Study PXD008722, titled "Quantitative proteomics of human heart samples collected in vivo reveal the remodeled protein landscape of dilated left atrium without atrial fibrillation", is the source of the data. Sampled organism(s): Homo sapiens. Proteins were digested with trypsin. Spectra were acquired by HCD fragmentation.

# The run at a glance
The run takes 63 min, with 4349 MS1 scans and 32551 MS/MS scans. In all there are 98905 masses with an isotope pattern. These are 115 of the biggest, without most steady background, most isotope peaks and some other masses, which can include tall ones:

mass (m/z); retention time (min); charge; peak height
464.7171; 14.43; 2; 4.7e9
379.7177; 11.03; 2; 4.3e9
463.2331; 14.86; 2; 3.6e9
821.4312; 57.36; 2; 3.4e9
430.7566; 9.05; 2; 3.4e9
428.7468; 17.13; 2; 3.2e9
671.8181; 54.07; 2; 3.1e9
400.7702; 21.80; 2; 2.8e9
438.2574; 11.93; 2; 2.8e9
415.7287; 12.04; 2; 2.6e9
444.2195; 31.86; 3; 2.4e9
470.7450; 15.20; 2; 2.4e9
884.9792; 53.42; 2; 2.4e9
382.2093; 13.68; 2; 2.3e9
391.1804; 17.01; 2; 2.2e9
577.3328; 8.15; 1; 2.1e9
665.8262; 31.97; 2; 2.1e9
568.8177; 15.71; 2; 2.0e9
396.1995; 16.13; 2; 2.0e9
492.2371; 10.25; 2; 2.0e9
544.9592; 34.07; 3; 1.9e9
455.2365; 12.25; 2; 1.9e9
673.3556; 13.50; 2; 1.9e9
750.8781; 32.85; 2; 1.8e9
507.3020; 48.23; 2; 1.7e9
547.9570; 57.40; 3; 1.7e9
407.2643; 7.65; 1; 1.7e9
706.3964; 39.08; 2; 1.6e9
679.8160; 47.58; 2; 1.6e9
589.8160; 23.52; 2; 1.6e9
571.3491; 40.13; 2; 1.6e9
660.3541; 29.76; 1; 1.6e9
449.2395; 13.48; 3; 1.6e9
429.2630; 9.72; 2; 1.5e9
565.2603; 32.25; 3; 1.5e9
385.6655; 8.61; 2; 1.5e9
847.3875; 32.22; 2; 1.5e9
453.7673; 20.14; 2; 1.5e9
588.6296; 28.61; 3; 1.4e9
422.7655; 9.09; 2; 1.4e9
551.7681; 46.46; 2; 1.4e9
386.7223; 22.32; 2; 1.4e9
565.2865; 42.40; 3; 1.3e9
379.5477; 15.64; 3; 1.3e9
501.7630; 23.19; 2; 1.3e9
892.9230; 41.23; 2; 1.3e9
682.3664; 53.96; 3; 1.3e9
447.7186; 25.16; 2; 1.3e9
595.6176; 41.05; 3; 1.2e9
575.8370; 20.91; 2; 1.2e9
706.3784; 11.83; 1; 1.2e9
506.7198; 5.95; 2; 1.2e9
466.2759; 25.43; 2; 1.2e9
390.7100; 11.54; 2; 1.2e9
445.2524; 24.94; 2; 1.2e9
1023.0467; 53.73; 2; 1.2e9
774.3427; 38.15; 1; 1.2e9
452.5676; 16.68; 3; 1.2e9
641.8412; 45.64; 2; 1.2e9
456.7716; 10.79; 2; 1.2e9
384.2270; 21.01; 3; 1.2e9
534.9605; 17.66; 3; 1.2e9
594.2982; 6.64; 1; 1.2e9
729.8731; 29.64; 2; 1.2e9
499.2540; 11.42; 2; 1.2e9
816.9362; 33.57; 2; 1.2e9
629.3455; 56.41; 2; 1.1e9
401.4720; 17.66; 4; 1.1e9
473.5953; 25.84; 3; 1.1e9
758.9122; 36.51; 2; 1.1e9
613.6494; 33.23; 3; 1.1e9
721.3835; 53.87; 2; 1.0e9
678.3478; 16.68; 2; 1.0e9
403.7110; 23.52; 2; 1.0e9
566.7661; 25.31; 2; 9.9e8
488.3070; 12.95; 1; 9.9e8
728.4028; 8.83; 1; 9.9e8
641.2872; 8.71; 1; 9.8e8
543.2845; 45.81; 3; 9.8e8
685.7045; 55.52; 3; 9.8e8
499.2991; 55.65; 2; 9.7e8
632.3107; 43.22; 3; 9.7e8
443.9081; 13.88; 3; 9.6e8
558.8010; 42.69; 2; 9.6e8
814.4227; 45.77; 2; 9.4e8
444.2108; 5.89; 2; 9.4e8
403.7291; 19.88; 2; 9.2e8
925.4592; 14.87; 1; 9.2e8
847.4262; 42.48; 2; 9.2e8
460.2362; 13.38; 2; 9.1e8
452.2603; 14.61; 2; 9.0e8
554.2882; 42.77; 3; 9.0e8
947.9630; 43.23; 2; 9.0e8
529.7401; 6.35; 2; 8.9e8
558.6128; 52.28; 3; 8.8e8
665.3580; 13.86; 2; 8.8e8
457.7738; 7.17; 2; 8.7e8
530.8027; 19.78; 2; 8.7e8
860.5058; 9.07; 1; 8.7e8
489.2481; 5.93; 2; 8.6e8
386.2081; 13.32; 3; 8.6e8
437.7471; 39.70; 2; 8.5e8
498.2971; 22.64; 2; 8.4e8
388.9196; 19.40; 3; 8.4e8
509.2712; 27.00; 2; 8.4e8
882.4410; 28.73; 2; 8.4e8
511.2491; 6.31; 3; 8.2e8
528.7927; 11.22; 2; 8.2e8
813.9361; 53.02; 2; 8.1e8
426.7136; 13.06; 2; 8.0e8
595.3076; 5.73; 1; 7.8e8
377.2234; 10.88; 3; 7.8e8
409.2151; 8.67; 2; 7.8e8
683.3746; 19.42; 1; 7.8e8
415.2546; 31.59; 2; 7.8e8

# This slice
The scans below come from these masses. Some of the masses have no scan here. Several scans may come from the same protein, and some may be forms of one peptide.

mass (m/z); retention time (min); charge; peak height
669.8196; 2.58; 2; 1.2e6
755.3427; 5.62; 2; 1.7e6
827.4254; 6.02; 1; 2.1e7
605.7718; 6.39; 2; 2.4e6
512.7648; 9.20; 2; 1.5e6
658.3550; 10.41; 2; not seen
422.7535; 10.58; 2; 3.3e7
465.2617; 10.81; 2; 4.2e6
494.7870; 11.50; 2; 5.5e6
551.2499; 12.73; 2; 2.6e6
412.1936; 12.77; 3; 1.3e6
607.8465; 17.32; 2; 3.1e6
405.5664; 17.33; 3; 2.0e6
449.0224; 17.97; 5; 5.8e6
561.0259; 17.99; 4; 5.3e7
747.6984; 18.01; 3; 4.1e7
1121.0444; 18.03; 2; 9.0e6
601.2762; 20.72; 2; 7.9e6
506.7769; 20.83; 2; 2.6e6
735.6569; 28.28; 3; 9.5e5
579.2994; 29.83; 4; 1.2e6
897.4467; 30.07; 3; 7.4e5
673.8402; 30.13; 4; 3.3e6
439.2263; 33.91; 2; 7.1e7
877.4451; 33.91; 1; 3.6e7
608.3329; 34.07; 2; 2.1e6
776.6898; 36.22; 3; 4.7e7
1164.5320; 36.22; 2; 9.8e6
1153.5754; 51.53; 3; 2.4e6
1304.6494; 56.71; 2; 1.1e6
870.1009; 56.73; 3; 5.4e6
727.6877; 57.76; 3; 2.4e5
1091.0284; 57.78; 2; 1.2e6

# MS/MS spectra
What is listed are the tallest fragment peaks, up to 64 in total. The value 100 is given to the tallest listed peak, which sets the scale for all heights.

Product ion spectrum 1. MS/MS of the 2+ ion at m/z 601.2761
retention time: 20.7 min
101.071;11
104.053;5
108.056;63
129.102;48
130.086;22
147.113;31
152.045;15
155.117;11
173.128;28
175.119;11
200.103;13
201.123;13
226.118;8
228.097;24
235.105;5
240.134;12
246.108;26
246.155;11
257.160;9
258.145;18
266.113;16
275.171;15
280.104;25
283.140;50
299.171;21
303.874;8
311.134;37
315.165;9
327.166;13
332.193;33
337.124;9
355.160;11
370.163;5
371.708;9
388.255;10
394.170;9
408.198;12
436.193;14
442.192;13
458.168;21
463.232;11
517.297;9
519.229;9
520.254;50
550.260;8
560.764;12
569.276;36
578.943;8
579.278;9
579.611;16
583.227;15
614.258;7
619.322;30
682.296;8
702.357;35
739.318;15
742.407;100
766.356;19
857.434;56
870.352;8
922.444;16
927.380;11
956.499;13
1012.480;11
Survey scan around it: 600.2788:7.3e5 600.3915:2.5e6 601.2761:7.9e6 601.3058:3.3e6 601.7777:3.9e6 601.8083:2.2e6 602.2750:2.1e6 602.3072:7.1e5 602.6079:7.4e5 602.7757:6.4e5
Match: no confident match

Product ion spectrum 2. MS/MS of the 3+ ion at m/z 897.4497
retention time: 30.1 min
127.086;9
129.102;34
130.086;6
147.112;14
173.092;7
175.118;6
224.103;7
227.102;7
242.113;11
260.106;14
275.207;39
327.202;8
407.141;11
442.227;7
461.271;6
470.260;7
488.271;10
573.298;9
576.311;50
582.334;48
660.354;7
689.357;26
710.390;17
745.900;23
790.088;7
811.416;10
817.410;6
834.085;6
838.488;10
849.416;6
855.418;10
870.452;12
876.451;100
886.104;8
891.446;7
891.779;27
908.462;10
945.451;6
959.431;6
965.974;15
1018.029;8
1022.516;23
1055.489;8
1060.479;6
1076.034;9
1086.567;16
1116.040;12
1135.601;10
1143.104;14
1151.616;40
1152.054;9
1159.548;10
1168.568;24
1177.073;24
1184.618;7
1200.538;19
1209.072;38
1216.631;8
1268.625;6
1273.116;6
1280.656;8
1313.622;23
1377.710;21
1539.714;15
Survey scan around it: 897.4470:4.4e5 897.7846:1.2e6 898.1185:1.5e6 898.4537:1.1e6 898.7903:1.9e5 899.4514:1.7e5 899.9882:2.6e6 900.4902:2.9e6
Match: GPSLGEDTKEADLPEPSEKQPAAAPR (confidence 90%)
From: Microtubule-associated protein tau (MAPT, P10636)
Ion assignments:
127.086  a(2)
175.118  y(1)
224.103  b(3)-H2O
227.102  int PE
242.113  b(3)
442.227  int PSEK
576.311  y(11)(2+)
582.334  y(6)
689.357  y(13)(2+)
710.390  y(7)
745.900  y(14)(2+)
838.488  y(8)
891.446  precursor-H2O(3+)
1018.029  y(19)(2+)
1151.616  y(11)
1168.568  y(22)(2+)
1200.538  b(12)
1268.625  y(24)(2+)
1280.656  y(12)
1313.622  b(13)
1377.710  y(13)
1539.714  b(15)

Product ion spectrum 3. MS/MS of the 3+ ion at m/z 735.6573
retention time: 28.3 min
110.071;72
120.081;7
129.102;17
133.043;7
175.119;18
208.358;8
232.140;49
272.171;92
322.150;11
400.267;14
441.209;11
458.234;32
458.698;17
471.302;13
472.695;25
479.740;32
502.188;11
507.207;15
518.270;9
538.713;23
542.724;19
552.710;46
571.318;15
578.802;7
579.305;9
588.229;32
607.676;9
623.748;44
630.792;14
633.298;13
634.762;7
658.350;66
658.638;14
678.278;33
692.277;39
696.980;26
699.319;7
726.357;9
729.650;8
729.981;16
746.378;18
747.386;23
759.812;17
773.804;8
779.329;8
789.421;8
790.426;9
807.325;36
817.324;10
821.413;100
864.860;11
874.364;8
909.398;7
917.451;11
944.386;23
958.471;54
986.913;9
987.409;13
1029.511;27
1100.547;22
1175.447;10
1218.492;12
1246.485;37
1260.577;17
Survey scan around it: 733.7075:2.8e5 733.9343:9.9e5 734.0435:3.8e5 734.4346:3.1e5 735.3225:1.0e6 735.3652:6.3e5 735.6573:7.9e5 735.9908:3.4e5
Match: DDRDASFHC[Carbamidomethyl]AAHYSLPEGR isolated at M+1 (confidence 99%)
From: Basal cell adhesion molecule (BCAM, P50895)
Ion assignments:
110.071  imm. H
120.081  imm. F
133.043  imm. C(cam)
175.119  y(1)
232.140  y(2)
441.209  y(4)-NH3
458.234  y(4)
472.695  b(8)(2+)
479.740  y(8)(2+)
502.188  b(4)
552.710  b(9)(2+)
571.318  y(5)
588.229  b(10)(2+)
623.748  b(11)(2+)
630.792  y(11)(2+)
658.350  y(6)
658.638  y(17)(3+)
692.277  b(12)(2+)
696.980  y(18)(3+)
699.319  y(12)(2+)
729.650  precursor-NH3(3+)
729.981  precursor-NH3(3+) 13C
773.804  b(13)(2+)
779.329  a(7)
807.325  b(7)
817.324  b(14)(2+)
821.413  y(7)
864.860  b(15)-H2O(2+)
909.398  y(16)(2+)
944.386  b(8)
958.471  y(8)
986.913  b(17)(2+)
987.409  b(17)(2+) 13C
1029.511  y(9)
1100.547  y(10)
1175.447  b(10)
1218.492  a(11)
1246.485  b(11)
1260.577  y(11)

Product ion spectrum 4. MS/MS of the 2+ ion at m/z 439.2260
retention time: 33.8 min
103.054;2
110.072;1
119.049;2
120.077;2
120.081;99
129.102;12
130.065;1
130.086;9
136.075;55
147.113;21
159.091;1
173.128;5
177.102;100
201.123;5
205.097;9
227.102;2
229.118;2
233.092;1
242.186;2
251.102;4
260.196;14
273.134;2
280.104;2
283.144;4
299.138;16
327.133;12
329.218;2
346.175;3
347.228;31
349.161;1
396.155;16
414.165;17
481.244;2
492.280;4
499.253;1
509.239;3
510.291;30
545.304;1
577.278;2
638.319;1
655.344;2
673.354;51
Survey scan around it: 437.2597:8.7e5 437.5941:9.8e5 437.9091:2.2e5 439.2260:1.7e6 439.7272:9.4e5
Match: GFYYSLK (confidence 99%)
From: Microfibril-associated glycoprotein 4 (MFAP4, P55083)
Ion assignments:
120.081  imm. F
129.102  y(1)-H2O
130.086  y(1)-NH3
136.075  imm. Y
147.113  y(1)
173.128  int SL-CO
177.102  a(2)
201.123  int SL
205.097  b(2)
233.092  int YS-H2O
242.186  y(2)-H2O
251.102  int YS
260.196  y(2)
299.138  int YY-CO
327.133  int YY
329.218  y(3)-H2O
347.228  y(3)
396.155  int YYS-H2O
414.165  int YYS
492.280  y(4)-H2O
510.291  y(4)
655.344  y(5)-H2O
673.354  y(5)

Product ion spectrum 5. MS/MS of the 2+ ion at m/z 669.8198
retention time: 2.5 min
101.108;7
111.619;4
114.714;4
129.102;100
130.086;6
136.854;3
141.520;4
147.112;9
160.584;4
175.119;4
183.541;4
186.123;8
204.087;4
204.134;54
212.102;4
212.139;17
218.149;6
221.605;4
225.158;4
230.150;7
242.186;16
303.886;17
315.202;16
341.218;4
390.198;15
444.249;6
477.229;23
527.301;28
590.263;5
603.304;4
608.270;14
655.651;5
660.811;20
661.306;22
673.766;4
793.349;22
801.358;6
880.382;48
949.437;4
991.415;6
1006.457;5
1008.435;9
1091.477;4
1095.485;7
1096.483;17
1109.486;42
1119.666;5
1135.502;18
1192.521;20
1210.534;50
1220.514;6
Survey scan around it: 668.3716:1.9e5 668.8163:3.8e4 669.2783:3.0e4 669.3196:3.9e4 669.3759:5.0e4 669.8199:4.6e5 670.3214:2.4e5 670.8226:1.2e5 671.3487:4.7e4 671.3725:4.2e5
Match: KTTQSGQMSGEGK (confidence 99%)
From: Cleavage and polyadenylation specificity factor subunit 6 (CPSF6, Q16630)
Ion assignments:
101.108  a(1)
129.102  y(1)-H2O
130.086  y(1)-NH3
147.112  y(1)
186.123  y(2)-H2O
204.134  y(2)
212.139  b(2)-H2O
230.150  b(2)
390.198  y(4)
477.229  y(5)
590.263  y(6)-H2O
603.304  b(6)
608.270  y(6)
660.811  precursor-H2O(2+)
661.306  precursor-NH3(2+)
793.349  y(8)
880.382  y(9)
949.437  b(9)
991.415  y(10)-NH3
1006.457  b(10)
1008.435  y(10)
1091.477  y(11)-H2O
1109.486  y(11)
1135.502  b(11)
1192.521  b(12)
1210.534  y(12)

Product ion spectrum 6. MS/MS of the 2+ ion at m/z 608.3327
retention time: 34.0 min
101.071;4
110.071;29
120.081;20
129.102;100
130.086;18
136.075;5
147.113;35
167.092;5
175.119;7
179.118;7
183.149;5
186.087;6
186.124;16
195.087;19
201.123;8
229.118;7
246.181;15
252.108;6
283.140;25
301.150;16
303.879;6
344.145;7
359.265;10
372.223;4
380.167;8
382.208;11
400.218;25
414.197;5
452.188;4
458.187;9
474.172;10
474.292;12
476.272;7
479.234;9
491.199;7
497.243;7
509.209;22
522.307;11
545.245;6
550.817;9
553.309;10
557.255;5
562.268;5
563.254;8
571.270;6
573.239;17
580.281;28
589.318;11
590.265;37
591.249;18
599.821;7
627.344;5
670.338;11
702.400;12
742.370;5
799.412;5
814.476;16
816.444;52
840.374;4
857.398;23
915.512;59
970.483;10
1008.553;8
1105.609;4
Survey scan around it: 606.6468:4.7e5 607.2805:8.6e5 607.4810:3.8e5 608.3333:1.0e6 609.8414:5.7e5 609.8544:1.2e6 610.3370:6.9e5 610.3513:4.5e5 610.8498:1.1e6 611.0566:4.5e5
Match: DGKVNIDDLVK (confidence 99%)
From: Mitochondrial proton/calcium exchanger protein (LETM1, O95202)
Ion assignments:
129.102  y(1)-H2O
130.086  y(1)-NH3
147.113  y(1)
186.124  int GK
201.123  int ID-CO
229.118  int ID
246.181  y(2)
283.140  b(3)-H2O
301.150  b(3)
344.145  int IDD
359.265  y(3)
372.223  a(4)
382.208  b(4)-H2O
400.218  b(4)
458.187  int NIDD
474.292  y(4)
522.307  y(9)(2+)
550.817  y(10)(2+)
589.318  y(5)
599.821  precursor-NH3(2+)
627.344  b(6)
702.400  y(6)
742.370  b(7)
799.412  y(7)-NH3
816.444  y(7)
840.374  b(8)-NH3
857.398  b(8)
915.512  y(8)
970.483  b(9)

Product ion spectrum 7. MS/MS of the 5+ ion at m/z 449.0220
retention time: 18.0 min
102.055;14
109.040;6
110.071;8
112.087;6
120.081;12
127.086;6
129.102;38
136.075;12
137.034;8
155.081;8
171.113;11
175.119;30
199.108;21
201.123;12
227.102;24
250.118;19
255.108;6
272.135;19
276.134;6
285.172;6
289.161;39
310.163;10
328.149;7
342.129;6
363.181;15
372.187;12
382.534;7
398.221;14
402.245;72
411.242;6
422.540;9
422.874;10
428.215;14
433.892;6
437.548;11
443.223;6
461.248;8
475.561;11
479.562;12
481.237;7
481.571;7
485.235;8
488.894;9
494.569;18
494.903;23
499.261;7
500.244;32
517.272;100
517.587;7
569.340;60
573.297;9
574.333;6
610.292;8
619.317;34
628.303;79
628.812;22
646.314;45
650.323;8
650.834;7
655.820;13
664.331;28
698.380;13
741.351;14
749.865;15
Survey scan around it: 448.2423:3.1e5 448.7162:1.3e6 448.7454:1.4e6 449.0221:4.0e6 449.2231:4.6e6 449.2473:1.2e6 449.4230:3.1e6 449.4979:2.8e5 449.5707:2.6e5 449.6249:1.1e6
Match: KFQGIKHEC[Carbamidomethyl]QANGPEDLNR (confidence 99%)
From: Destrin (DSTN, P60981)
Ion assignments:
102.055  imm. E
110.071  imm. H
112.087  imm. R-NH3
120.081  imm. F
127.086  int GP-CO
155.081  int GP
171.113  int GI
175.119  y(1)
199.108  int PE-CO
227.102  int PE
272.135  y(2)-NH3
276.134  int FQ
289.161  y(2)
342.129  int PED
363.181  y(6)-H2O(2+)
372.187  y(6)(2+)
402.245  y(3)
411.242  b(7)-H2O(2+)
443.223  b(11)(3+)
461.248  b(4)
481.237  b(12)(3+)
481.571  b(12)(3+) 13C
499.261  y(4)-H2O
500.244  b(13)(3+)
517.272  y(4)
574.333  b(5)
628.303  y(5)-H2O
628.812  b(10)(2+)
646.314  y(5)
655.820  b(11)-NH3(2+)
664.331  b(11)(2+)
741.351  b(13)-NH3(2+)
749.865  b(13)(2+)

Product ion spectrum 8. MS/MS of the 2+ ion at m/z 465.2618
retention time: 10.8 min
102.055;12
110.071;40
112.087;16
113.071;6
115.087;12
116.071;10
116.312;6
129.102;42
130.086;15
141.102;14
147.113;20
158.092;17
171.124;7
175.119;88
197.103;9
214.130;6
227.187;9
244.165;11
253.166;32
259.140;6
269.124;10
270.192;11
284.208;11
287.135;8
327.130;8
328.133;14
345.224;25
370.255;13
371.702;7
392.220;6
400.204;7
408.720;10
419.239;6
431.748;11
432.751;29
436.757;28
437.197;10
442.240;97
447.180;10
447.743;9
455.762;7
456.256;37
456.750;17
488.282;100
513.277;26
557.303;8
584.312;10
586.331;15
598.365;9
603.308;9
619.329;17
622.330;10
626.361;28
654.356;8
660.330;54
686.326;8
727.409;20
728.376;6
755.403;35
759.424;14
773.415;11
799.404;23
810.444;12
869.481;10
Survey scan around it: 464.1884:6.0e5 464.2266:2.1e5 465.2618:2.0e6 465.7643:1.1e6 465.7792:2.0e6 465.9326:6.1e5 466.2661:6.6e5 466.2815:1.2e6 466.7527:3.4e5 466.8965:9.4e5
Match: IRGDALER (confidence 99%)
From: Microfibril-associated glycoprotein 4 (MFAP4, P55083)
Ion assignments:
102.055  imm. E
112.087  imm. R-NH3
158.092  y(1)-NH3
175.119  y(1)
214.130  int RG
253.166  b(2)-NH3
270.192  b(2)
287.135  y(2)-NH3
400.204  y(7)-NH3(2+)
408.720  y(7)(2+)
442.240  b(4)
456.256  precursor-H2O(2+)
456.750  precursor-NH3(2+)
488.282  y(4)
513.277  b(5)
598.365  a(6)
603.308  y(5)
626.361  b(6)
660.330  y(6)
727.409  a(7)
755.403  b(7)
799.404  y(7)-NH3

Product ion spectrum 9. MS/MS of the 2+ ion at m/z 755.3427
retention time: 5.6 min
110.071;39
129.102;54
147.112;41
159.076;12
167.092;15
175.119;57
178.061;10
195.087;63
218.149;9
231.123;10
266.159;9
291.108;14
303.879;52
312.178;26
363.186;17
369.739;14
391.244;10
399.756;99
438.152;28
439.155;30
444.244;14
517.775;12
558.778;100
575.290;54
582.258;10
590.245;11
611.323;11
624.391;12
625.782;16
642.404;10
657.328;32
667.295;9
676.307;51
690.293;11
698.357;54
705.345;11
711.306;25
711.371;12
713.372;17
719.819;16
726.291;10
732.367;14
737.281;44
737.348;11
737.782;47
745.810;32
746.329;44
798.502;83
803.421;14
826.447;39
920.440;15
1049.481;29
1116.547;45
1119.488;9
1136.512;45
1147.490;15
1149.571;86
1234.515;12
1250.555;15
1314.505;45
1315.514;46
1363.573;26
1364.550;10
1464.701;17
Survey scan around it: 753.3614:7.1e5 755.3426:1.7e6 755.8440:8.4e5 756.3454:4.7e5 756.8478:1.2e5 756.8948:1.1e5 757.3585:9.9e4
Match: ASTNSETNRGESEK (confidence 99%)
From: Myelin basic protein (MBP, P02686)
Ion assignments:
129.102  y(1)-H2O
147.112  y(1)
159.076  b(2)
363.186  y(3)
590.245  b(6)
625.782  y(11)(2+)
667.295  y(12)-H2O(2+)
676.307  y(12)(2+)
705.345  y(6)
711.306  y(13)-NH3(2+)
719.819  y(13)(2+)
746.329  precursor-H2O(2+)
920.440  y(8)
1049.481  y(9)
1119.488  y(10)-NH3
1136.512  y(10)
1147.490  b(11)
1234.515  b(12)
1250.555  y(11)
1363.573  b(13)

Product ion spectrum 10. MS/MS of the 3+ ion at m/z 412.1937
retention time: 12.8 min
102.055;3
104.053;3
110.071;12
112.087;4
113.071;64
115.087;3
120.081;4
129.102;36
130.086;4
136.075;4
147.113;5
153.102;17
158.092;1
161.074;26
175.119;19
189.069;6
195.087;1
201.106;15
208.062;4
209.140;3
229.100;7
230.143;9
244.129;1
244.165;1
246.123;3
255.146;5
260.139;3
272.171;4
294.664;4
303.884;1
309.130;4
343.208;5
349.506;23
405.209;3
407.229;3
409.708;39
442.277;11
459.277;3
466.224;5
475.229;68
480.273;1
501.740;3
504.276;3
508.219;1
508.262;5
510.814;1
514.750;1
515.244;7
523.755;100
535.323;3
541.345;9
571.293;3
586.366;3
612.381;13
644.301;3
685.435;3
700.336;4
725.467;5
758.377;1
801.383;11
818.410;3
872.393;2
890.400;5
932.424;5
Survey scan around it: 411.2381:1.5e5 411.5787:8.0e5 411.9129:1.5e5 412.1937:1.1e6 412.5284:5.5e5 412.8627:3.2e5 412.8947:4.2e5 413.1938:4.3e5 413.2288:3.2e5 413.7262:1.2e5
Match: GMPMTEEQRR (confidence 99%)
From: Neurobeachin (NBEA, Q8NFP9)
Ion assignments:
102.055  imm. E
104.053  imm. M
112.087  imm. R-NH3
158.092  y(1)-NH3
161.074  a(2)
175.119  y(1)
189.069  b(2)
201.106  int MP-CO
229.100  int MP
230.143  y(3)(2+)
294.664  y(4)(2+)
349.506  y(8)(3+)
409.708  y(6)(2+)
459.277  y(3)
466.224  y(7)-H2O(2+)
475.229  y(7)(2+)
514.750  y(8)-H2O(2+)
515.244  y(8)-NH3(2+)
523.755  y(8)(2+)
571.293  y(4)-NH3
700.336  y(5)-NH3
801.383  y(6)-NH3
818.410  y(6)
932.424  y(7)-NH3
Probable second peptide in the scan: AKNGHLAVVAPR [z=3] - y(2) 272.171, y(3) 343.208, y(4) 442.277, b(5) 508.262, y(5) 541.345, y(6) 612.381, y(7) 725.467

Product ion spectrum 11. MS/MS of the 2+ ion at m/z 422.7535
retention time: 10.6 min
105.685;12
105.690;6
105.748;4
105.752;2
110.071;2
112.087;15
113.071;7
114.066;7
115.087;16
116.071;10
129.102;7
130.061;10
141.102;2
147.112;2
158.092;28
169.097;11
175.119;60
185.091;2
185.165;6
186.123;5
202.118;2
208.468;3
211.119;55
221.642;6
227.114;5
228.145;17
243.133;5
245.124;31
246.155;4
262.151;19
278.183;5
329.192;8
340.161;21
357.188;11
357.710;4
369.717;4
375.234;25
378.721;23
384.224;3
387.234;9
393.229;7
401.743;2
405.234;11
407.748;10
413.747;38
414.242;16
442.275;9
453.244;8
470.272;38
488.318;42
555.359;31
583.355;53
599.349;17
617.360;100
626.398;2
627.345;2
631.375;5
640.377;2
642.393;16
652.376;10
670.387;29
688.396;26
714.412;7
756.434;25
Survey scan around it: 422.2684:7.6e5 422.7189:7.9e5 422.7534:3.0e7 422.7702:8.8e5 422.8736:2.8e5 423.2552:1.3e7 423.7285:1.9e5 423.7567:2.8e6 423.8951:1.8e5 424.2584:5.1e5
Match: ARELISR (confidence 99%)
From: Apolipoprotein C-I (APOC1, P02654)
Ion assignments:
112.087  imm. R-NH3
158.092  y(1)-NH3
175.119  y(1)
211.119  b(2)-NH3
228.145  b(2)
243.133  int EL
245.124  y(2)-NH3
262.151  y(2)
329.192  a(3)
340.161  b(3)-NH3
357.188  b(3)
375.234  y(3)
378.721  y(6)-NH3(2+)
387.234  y(6)(2+)
413.747  precursor-H2O(2+)
414.242  precursor-NH3(2+)
442.275  a(4)
453.244  b(4)-NH3
470.272  b(4)
488.318  y(4)
555.359  a(5)
583.355  b(5)
599.349  y(5)-H2O
617.360  y(5)
642.393  a(6)
652.376  b(6)-H2O
670.387  b(6)
756.434  y(6)-NH3

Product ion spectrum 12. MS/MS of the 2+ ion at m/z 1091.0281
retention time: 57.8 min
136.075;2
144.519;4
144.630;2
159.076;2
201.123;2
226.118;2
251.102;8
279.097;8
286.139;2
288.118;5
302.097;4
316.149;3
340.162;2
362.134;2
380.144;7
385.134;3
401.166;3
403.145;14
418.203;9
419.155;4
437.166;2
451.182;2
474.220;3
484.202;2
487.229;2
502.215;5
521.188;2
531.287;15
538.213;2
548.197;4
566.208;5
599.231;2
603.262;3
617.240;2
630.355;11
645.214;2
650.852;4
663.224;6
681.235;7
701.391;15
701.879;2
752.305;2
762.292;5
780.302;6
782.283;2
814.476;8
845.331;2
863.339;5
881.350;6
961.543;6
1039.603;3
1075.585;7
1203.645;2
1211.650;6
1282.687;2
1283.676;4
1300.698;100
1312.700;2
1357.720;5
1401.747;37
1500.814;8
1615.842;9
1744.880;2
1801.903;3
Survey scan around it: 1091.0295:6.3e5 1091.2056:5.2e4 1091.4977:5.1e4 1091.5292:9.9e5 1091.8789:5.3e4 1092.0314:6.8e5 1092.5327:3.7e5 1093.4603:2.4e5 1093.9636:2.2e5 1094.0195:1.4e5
Match: DYTGEDVTPQNFLAVLRGDA (confidence 99%)
From: Legumain (LGMN, Q99538)
Ion assignments:
136.075  imm. Y
159.076  int TG
201.123  int VT
226.118  int PQ
251.102  a(2)
279.097  b(2)
288.118  int TGE
302.097  int GED
316.149  int DVT
340.162  int PQN
362.134  b(3)-H2O
380.144  b(3)
401.166  int GEDV
403.145  int TGED
418.203  y(4)
419.155  b(4)-H2O
437.166  b(4)
451.182  int YTGE
487.229  int PQNF
531.287  y(5)
538.213  a(5)
548.197  b(5)-H2O
566.208  b(5)
630.355  y(6)
650.852  y(12)(2+)
663.224  b(6)-H2O
681.235  b(6)
701.391  y(7)
752.305  a(7)
762.292  b(7)-H2O
780.302  b(7)
814.476  y(8)
863.339  b(8)-H2O
881.350  b(8)
961.543  y(9)
1075.585  y(10)
1203.645  y(11)
1282.687  y(12)-H2O
1283.676  y(12)-NH3
1300.698  y(12)
1401.747  y(13)
1500.814  y(14)
1615.842  y(15)
1744.880  y(16)
1801.903  y(17)

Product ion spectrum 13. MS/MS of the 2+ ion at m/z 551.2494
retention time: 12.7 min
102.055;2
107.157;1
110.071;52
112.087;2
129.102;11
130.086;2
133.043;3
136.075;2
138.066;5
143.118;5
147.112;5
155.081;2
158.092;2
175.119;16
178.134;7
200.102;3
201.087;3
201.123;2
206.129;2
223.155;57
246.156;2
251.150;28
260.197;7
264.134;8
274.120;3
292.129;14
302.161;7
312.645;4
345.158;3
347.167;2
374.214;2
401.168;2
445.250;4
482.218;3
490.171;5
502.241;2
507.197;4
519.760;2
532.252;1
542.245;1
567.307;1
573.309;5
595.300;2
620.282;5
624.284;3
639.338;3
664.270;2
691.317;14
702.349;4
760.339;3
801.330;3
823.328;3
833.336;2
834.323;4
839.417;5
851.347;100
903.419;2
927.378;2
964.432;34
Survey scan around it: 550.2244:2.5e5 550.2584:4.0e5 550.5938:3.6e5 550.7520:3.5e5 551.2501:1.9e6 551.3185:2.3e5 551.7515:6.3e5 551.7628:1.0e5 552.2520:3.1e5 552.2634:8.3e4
Match: HIC[Carbamidomethyl]AIC[Carbamidomethyl]GDR (confidence 99%)
From: Retinoic acid receptor RXR-alpha (RXRA, P19793) (or a close relative)
Ion assignments:
110.071  imm. H
112.087  imm. R-NH3
133.043  imm. C(cam)
158.092  y(1)-NH3
175.119  y(1)
223.155  a(2)
251.150  b(2)
274.120  int IC[Carbamidomethyl]
345.158  int IC[Carbamidomethyl]A
347.167  y(3)
482.218  b(4)
490.171  y(4)-NH3
507.197  y(4)
542.245  precursor-H2O(2+)
567.307  a(5)
595.300  b(5)
620.282  y(5)
691.317  y(6)
833.336  y(7)-H2O
834.323  y(7)-NH3
851.347  y(7)
927.378  b(8)
964.432  y(8)

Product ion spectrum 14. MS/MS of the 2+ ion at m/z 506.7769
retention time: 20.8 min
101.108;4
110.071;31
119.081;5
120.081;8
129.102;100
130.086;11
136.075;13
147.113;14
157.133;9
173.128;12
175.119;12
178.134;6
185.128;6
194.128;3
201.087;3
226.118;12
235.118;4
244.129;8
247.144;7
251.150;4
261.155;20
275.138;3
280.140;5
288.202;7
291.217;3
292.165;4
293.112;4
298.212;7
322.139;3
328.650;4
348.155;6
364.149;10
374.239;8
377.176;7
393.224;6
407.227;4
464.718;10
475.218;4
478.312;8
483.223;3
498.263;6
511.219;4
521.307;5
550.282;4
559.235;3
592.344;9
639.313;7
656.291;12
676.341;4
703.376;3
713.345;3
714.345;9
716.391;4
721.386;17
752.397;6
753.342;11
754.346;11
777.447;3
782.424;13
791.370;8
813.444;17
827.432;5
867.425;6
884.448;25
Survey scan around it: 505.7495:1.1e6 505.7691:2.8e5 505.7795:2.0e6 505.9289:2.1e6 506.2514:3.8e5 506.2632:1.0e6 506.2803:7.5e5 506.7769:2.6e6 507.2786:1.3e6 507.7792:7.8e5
Match: KYEAFLNK (confidence 99%)
From: Serine/threonine-protein kinase TBK1 (TBK1, Q9UHD2)
Ion assignments:
101.108  a(1)
120.081  imm. F
129.102  y(1)-H2O
130.086  y(1)-NH3
136.075  imm. Y
147.113  y(1)
244.129  y(2)-NH3
261.155  y(2)
275.138  b(2)-NH3
292.165  b(2)
348.155  int EAF
364.149  int YEA
374.239  y(3)
475.218  b(4)-NH3
498.263  precursor-NH3(2+)
511.219  int YEAF
521.307  y(4)
592.344  y(5)
639.313  b(5)
703.376  y(6)-H2O
721.386  y(6)
752.397  b(6)
867.425  y(7)-NH3
884.448  y(7)

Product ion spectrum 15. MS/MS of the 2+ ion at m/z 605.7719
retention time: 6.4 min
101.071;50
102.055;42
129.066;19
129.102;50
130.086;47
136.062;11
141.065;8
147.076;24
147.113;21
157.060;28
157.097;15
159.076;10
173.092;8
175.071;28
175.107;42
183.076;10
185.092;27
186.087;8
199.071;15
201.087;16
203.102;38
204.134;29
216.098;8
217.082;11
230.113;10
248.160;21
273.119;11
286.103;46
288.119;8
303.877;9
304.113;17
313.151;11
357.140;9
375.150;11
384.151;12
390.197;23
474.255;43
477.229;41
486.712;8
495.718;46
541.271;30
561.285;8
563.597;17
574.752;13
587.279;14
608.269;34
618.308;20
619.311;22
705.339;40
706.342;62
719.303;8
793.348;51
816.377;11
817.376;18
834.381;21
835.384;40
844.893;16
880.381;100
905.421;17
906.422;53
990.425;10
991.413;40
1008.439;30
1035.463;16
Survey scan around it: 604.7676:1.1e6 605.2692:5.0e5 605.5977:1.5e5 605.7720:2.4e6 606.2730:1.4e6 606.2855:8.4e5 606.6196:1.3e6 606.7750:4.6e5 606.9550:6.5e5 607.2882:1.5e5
Against scan 5, the neutral mass is about 128.10 Da lighter. Recurring here: scan 5's y(1), y(2), y(4), y(5), y(6), y(8), y(9) and y(10).
Match: TTQSGQMSGEGK (confidence 99%)
From: Cleavage and polyadenylation specificity factor subunit 6 (CPSF6, Q16630)
Ion assignments:
101.071  imm. Q
102.055  imm. E
129.102  y(1)-H2O
130.086  y(1)-NH3
147.113  y(1)
175.107  a(2)
185.092  b(2)-H2O
203.102  b(2)
204.134  y(2)
273.119  int QSG
313.151  b(3)-H2O
390.197  y(4)
477.229  y(5)
495.718  y(10)-H2O(2+)
608.269  y(6)
719.303  y(7)-NH3
793.348  y(8)
880.381  y(9)
990.425  y(10)-H2O
991.413  y(10)-NH3
1008.439  y(10)

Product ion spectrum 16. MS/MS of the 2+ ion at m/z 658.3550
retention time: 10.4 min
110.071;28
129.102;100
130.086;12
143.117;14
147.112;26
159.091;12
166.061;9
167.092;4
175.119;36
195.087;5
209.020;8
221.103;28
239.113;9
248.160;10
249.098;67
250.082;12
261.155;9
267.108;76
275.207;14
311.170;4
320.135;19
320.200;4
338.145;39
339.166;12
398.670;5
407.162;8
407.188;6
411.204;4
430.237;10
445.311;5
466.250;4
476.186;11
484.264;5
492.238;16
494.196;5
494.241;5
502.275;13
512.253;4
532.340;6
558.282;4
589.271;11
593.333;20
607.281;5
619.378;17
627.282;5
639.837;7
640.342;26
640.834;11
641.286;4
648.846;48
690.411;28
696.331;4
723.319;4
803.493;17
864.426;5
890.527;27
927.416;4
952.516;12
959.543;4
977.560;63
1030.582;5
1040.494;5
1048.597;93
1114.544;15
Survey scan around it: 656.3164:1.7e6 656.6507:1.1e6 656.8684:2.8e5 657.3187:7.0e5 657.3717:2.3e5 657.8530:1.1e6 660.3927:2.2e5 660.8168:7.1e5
Match: EHASSLASSGLKK isolated at M+1 (confidence 99%)
From: ELKS/Rab6-interacting/CAST family member 1 (ERC1, Q8IUD2)
Ion assignments:
110.071  imm. H
129.102  y(1)-H2O
130.086  y(1)-NH3
147.112  y(1)
239.113  a(2)
249.098  b(2)-H2O
267.108  b(2)
275.207  y(2)
320.135  b(3)-H2O
338.145  b(3)
407.162  b(4)-H2O
445.311  y(4)
494.196  b(5)-H2O
532.340  y(5)
593.333  y(12)(2+)
607.281  b(6)-H2O
619.378  y(6)
648.846  precursor-H2O(2+)
690.411  y(7)
696.331  b(7)
803.493  y(8)
890.527  y(9)
927.416  b(10)
959.543  y(10)-H2O
977.560  y(10)
1030.582  y(11)-H2O
1040.494  b(11)
1048.597  y(11)

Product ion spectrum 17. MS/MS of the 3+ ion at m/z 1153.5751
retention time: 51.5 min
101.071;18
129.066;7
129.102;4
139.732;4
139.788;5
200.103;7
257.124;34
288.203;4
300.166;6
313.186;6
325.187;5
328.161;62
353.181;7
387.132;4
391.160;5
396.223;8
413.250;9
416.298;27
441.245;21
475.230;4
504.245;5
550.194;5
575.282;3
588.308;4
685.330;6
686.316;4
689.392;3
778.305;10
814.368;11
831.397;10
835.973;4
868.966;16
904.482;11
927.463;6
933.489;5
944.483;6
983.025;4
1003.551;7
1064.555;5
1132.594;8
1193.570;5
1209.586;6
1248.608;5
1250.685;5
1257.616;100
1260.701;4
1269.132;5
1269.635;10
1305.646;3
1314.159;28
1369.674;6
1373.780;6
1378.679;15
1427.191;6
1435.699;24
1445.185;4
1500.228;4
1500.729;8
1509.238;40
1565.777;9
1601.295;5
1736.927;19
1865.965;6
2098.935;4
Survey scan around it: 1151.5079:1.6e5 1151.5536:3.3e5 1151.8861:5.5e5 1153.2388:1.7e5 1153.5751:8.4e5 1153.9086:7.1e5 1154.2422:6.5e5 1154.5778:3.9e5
Match: GAQAIFNELPC[Carbamidomethyl]EYVEPHELKEVSQTGDLRK isolated at M+1 (confidence 99%)
From: Alpha-aminoadipic semialdehyde synthase, mitochondrial (AASS, Q9UDR5)
Ion assignments:
101.071  a(2)
129.066  b(2)
129.102  y(1)-H2O
200.103  int AQ
257.124  b(3)
300.166  a(4)
313.186  int QAI
328.161  b(4)
387.132  int PC[Carbamidomethyl]E
391.160  int FNE
413.250  a(5)
416.298  y(3)
441.245  b(5)
504.245  int IFNE
550.194  int PC[Carbamidomethyl]EY
588.308  b(6)
685.330  b(7)-NH3
689.392  y(6)
778.305  int PC[Carbamidomethyl]EYVE
814.368  b(8)-NH3
831.397  b(8)
868.966  y(15)(2+)
904.482  y(8)
927.463  b(9)-NH3
933.489  y(16)(2+)
944.483  b(9)
983.025  y(17)(2+)
1003.551  y(9)
1064.555  y(18)(2+)
1132.594  y(10)
1248.608  y(21)-H2O(2+)
1257.616  y(21)(2+)
1305.646  y(22)-NH3(2+)
1314.159  y(22)(2+)
1369.674  y(23)-H2O(2+)
1373.780  y(12)
1378.679  y(23)(2+)
1500.228  y(25)-H2O(2+)
1500.729  y(25)-NH3(2+)
1509.238  y(25)(2+)
1565.777  y(26)(2+)
1601.295  y(27)(2+)
1736.927  y(15)
1865.965  y(16)

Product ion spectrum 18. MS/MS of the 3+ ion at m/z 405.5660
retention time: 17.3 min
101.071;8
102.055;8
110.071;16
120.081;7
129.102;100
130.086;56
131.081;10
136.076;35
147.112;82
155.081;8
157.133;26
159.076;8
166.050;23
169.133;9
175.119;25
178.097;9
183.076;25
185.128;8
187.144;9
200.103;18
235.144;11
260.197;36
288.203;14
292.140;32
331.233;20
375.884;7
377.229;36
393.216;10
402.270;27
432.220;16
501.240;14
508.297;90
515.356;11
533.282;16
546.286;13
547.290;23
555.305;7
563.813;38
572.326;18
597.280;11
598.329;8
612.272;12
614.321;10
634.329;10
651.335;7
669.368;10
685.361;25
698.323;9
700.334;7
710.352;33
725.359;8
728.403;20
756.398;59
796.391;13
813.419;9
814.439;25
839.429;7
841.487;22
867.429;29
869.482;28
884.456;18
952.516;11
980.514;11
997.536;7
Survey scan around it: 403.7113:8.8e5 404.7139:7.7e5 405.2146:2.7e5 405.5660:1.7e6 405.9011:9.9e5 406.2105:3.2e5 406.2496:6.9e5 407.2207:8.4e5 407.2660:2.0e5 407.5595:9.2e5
Match: AQSREQLAALK (confidence 99%)
From: ATPase inhibitor, mitochondrial (ATP5IF1, Q9UII2)
Ion assignments:
101.071  imm. Q
102.055  imm. E
129.102  y(1)-H2O
130.086  y(1)-NH3
147.112  y(1)
183.076  b(2)-NH3
200.103  b(2)
260.197  y(2)
331.233  y(3)
402.270  y(4)
501.240  int QSRE
508.297  y(9)(2+)
515.356  y(5)
563.813  y(10)-NH3(2+)
572.326  y(10)(2+)
700.334  b(6)
796.391  b(7)-NH3
813.419  b(7)
867.429  b(8)-NH3
884.456  b(8)

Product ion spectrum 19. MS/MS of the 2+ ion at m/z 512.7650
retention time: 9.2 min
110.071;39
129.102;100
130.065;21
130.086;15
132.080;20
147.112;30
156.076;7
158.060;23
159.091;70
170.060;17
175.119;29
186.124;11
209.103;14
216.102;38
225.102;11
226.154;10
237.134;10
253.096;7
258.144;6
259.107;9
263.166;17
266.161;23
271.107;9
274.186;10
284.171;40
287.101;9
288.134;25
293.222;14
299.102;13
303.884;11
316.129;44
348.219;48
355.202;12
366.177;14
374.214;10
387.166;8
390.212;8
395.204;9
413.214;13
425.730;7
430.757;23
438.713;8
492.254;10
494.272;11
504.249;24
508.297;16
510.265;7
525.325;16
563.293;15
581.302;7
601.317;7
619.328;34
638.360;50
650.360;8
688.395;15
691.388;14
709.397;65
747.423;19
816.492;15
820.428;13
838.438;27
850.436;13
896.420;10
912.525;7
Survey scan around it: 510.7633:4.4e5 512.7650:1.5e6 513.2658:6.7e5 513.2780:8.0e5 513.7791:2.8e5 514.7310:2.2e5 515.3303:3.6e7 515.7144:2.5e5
Match: WEAPKEHK (confidence 99%)
From: Coagulation factor XII (F12, P00748)
Ion assignments:
110.071  imm. H
129.102  y(1)-H2O
130.086  y(1)-NH3
147.112  y(1)
159.091  imm. W
266.161  y(2)-H2O
284.171  y(2)
288.134  a(2)
316.129  b(2)
355.202  y(6)(2+)
387.166  b(3)
395.204  y(3)-H2O
413.214  y(3)
492.254  int PKEH
504.249  precursor-NH3(2+)
638.360  y(5)
691.388  y(6)-H2O
709.397  y(6)
820.428  y(7)-H2O
838.438  y(7)

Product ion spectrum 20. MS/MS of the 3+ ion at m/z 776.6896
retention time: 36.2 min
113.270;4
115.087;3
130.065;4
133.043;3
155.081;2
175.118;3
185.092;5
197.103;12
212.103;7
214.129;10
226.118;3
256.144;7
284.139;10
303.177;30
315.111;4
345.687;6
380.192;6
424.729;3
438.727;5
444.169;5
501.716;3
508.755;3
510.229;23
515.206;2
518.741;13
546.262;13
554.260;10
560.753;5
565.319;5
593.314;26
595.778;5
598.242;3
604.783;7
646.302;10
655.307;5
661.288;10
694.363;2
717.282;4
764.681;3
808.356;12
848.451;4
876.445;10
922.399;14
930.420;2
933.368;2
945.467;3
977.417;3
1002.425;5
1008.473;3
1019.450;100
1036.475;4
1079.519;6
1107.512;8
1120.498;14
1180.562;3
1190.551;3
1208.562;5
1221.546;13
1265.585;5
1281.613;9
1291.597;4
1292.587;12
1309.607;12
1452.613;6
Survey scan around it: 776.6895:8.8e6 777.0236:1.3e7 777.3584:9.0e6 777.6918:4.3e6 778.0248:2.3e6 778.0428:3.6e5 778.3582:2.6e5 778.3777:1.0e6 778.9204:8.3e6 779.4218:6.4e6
Match: GRPGPQPWC[Carbamidomethyl]ATTPNFDQDQR (confidence 99%)
From: Coagulation factor XII (F12, P00748)
Ion assignments:
133.043  imm. C(cam)
155.081  int PG
175.118  y(1)
197.103  b(2)-NH3
212.103  int PN
214.129  b(2)
226.118  int PQ
256.144  int PW-CO
284.139  int PW
303.177  y(2)
345.687  b(7)(2+)
380.192  int PGPQ
438.727  b(8)(2+)
444.169  int PWC[Carbamidomethyl]
501.716  y(8)-NH3(2+)
510.229  y(8)(2+)
515.206  int PWC[Carbamidomethyl]A
518.741  b(9)(2+)
546.262  y(4)
554.260  b(10)(2+)
560.753  y(9)(2+)
565.319  a(6)
593.314  b(6)
595.778  b(11)-H2O(2+)
604.783  b(11)(2+)
646.302  b(12)-H2O(2+)
655.307  b(12)(2+)
661.288  y(5)
717.282  int PNFDQD
808.356  y(6)
848.451  a(8)
876.445  b(8)
922.399  y(7)
1002.425  y(8)-NH3
1019.450  y(8)
1036.475  b(9)
1079.519  a(10)
1107.512  b(10)
1120.498  y(9)
1180.562  a(11)
1190.551  b(11)-H2O
1208.562  b(11)
1221.546  y(10)
1281.613  a(12)
1291.597  b(12)-H2O
1292.587  y(11)
1309.607  b(12)
1452.613  y(12)

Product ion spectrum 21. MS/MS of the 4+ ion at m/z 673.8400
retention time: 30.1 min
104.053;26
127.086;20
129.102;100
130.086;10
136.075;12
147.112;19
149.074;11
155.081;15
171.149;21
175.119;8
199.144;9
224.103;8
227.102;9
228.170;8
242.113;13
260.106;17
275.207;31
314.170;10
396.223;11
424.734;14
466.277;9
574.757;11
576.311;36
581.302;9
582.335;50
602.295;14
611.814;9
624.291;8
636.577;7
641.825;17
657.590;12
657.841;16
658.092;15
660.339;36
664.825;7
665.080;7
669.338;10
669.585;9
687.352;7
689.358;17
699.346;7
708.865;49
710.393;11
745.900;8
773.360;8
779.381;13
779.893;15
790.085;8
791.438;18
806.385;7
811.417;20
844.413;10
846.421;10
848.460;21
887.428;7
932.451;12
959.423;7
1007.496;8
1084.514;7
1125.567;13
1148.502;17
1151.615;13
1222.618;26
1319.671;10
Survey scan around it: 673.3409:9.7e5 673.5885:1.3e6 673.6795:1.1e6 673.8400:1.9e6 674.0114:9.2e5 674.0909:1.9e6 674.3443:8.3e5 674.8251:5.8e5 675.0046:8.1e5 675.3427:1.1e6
Match: GPSLGEDTKEADLPEPSEKQPAAAPR isolated at M+2 (confidence 90%)
From: Microtubule-associated protein tau (MAPT, P10636)
Ion assignments:
127.086  a(2)
155.081  b(2)
175.119  y(1)
224.103  b(3)-H2O
242.113  b(3)
576.311  y(11)(2+)
582.335  y(6)
689.358  y(13)(2+)
710.393  y(7)
745.900  y(14)(2+)
779.381  y(22)(3+)
1151.615  y(11)

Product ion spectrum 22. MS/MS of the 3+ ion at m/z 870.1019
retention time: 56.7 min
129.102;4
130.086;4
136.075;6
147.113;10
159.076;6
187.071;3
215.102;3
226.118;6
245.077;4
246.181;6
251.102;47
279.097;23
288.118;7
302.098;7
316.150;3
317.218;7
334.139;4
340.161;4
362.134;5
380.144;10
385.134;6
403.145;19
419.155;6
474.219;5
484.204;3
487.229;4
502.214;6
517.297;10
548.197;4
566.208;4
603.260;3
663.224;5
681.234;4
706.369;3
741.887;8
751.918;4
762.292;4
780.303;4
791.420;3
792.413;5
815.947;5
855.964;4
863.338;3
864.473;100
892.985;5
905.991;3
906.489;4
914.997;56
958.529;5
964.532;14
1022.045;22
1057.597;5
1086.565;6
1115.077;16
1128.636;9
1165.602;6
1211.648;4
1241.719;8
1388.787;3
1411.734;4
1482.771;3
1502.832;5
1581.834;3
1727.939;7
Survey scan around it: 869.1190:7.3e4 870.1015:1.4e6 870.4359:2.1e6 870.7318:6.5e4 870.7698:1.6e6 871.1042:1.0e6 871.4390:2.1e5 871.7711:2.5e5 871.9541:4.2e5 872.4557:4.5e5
Relative to scan 12, this peptide measures about 427.24 Da heavier. The peaks in common include that scan's b(2), b(3), b(5), b(6) and b(7). Moved by the same mass: that scan's y(5) to 958.529 (y(9) here), y(6) to 1057.597 (y(10) here), y(7) to 1128.636 (y(11) here), y(8) to 1241.719 (y(12) here), y(9) to 1388.787 (y(13) here).
Match: DYTGEDVTPQNFLAVLRGDAEAVK (confidence 99%)
From: Legumain (LGMN, Q99538)
Ion assignments:
129.102  y(1)-H2O
130.086  y(1)-NH3
136.075  imm. Y
147.113  y(1)
159.076  int TG
187.071  int GE
215.102  int DV
226.118  int PQ
245.077  int ED
246.181  y(2)
251.102  a(2)
279.097  b(2)
288.118  int TGE
302.098  int GED
316.150  int DVT
317.218  y(3)
340.161  int PQN
362.134  b(3)-H2O
380.144  b(3)
403.145  int TGED
419.155  b(4)-H2O
487.229  int PQNF
517.297  y(5)
548.197  b(5)-H2O
566.208  b(5)
663.224  b(6)-H2O
681.234  b(6)
751.918  y(14)(2+)
762.292  b(7)-H2O
780.303  b(7)
815.947  y(15)(2+)
855.964  y(16)-NH3(2+)
863.338  b(8)-H2O
864.473  y(16)(2+)
905.991  y(17)-H2O(2+)
906.489  y(17)-NH3(2+)
914.997  y(17)(2+)
958.529  y(9)
964.532  y(18)(2+)
1022.045  y(19)(2+)
1057.597  y(10)
1086.565  y(20)(2+)
1115.077  y(21)(2+)
1128.636  y(11)
1165.602  y(22)(2+)
1241.719  y(12)
1388.787  y(13)
1502.832  y(14)
1727.939  y(16)

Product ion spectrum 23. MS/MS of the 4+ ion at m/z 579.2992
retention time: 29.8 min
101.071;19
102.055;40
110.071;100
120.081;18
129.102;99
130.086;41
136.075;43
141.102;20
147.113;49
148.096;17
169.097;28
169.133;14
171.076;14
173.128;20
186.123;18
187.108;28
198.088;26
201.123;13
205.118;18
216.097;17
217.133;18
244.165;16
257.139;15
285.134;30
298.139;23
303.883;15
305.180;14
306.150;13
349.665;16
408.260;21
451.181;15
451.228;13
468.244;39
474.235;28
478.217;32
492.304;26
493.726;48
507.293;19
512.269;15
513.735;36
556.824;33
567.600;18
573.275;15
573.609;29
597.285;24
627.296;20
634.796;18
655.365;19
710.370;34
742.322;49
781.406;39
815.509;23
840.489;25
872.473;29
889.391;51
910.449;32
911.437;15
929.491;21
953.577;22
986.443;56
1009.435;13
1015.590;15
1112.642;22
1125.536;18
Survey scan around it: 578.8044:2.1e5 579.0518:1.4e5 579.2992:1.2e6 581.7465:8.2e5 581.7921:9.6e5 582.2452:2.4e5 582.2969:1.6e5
Match: not identified

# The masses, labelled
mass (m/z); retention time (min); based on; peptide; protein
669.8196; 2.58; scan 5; KTTQSGQMSGEGK; CPSF6
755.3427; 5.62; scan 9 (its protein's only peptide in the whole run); ASTNSETNRGESEK; MBP (rests on one peptide)
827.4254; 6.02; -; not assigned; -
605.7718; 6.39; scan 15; TTQSGQMSGEGK; CPSF6
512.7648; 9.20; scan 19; WEAPKEHK; F12
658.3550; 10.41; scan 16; EHASSLASSGLKK isolated at M+1; ERC1
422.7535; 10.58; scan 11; ARELISR; APOC1
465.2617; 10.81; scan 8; IRGDALER; MFAP4
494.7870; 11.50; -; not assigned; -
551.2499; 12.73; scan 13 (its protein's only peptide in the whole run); HIC[Carbamidomethyl]AIC[Carbamidomethyl]GDR; RXRA (or a close relative) (rests on one peptide)
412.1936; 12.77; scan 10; GMPMTEEQRR; NBEA
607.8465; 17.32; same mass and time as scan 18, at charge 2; AQSREQLAALK; ATP5IF1
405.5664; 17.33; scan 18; AQSREQLAALK; ATP5IF1
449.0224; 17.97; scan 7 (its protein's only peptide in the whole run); KFQGIKHEC[Carbamidomethyl]QANGPEDLNR; DSTN (rests on one peptide)
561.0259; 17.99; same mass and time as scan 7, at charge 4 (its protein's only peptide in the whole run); KFQGIKHEC[Carbamidomethyl]QANGPEDLNR; DSTN (rests on one peptide)
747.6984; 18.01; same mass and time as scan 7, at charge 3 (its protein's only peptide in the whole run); KFQGIKHEC[Carbamidomethyl]QANGPEDLNR; DSTN (rests on one peptide)
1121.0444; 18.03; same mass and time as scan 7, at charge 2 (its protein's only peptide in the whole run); KFQGIKHEC[Carbamidomethyl]QANGPEDLNR; DSTN (rests on one peptide)
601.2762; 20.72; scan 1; not assigned; -
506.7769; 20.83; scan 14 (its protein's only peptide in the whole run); KYEAFLNK; TBK1 (rests on one peptide)
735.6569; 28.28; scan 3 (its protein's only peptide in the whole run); DDRDASFHC[Carbamidomethyl]AAHYSLPEGR isolated at M+1; BCAM (rests on one peptide)
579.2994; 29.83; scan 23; not assigned; -
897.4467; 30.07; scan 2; GPSLGEDTKEADLPEPSEKQPAAAPR; MAPT
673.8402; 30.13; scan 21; GPSLGEDTKEADLPEPSEKQPAAAPR isolated at M+2; MAPT
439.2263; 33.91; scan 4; GFYYSLK; MFAP4
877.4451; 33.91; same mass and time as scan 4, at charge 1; GFYYSLK; MFAP4
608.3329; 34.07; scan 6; DGKVNIDDLVK; LETM1
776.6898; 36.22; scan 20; GRPGPQPWC[Carbamidomethyl]ATTPNFDQDQR; F12
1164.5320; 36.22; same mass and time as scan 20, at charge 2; GRPGPQPWC[Carbamidomethyl]ATTPNFDQDQR; F12
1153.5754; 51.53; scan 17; GAQAIFNELPC[Carbamidomethyl]EYVEPHELKEVSQTGDLRK isolated at M+1; AASS
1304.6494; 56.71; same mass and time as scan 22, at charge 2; DYTGEDVTPQNFLAVLRGDAEAVK; LGMN
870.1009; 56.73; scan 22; DYTGEDVTPQNFLAVLRGDAEAVK; LGMN
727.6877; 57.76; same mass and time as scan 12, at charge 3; DYTGEDVTPQNFLAVLRGDA; LGMN
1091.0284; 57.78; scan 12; DYTGEDVTPQNFLAVLRGDA; LGMN

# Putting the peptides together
- Scans 4 and 8: 2 peptides of Microfibril-associated glycoprotein 4 (MFAP4, P55083). These scans cover residues 25-32 and 240-246 of its 255 residues.
- Scans 5 and 15: 2 peptides of Cleavage and polyadenylation specificity factor subunit 6 (CPSF6, Q16630). These scans cover residues 173-185 of its 551 residues.
- Scans 12 and 22: 2 peptides of Legumain (LGMN, Q99538). These scans cover residues 102-125 of its 433 residues.
- Scans 19 and 20: 2 peptides of Coagulation factor XII (F12, P00748). These scans cover residues 23-30 and 65-84 of its 615 residues.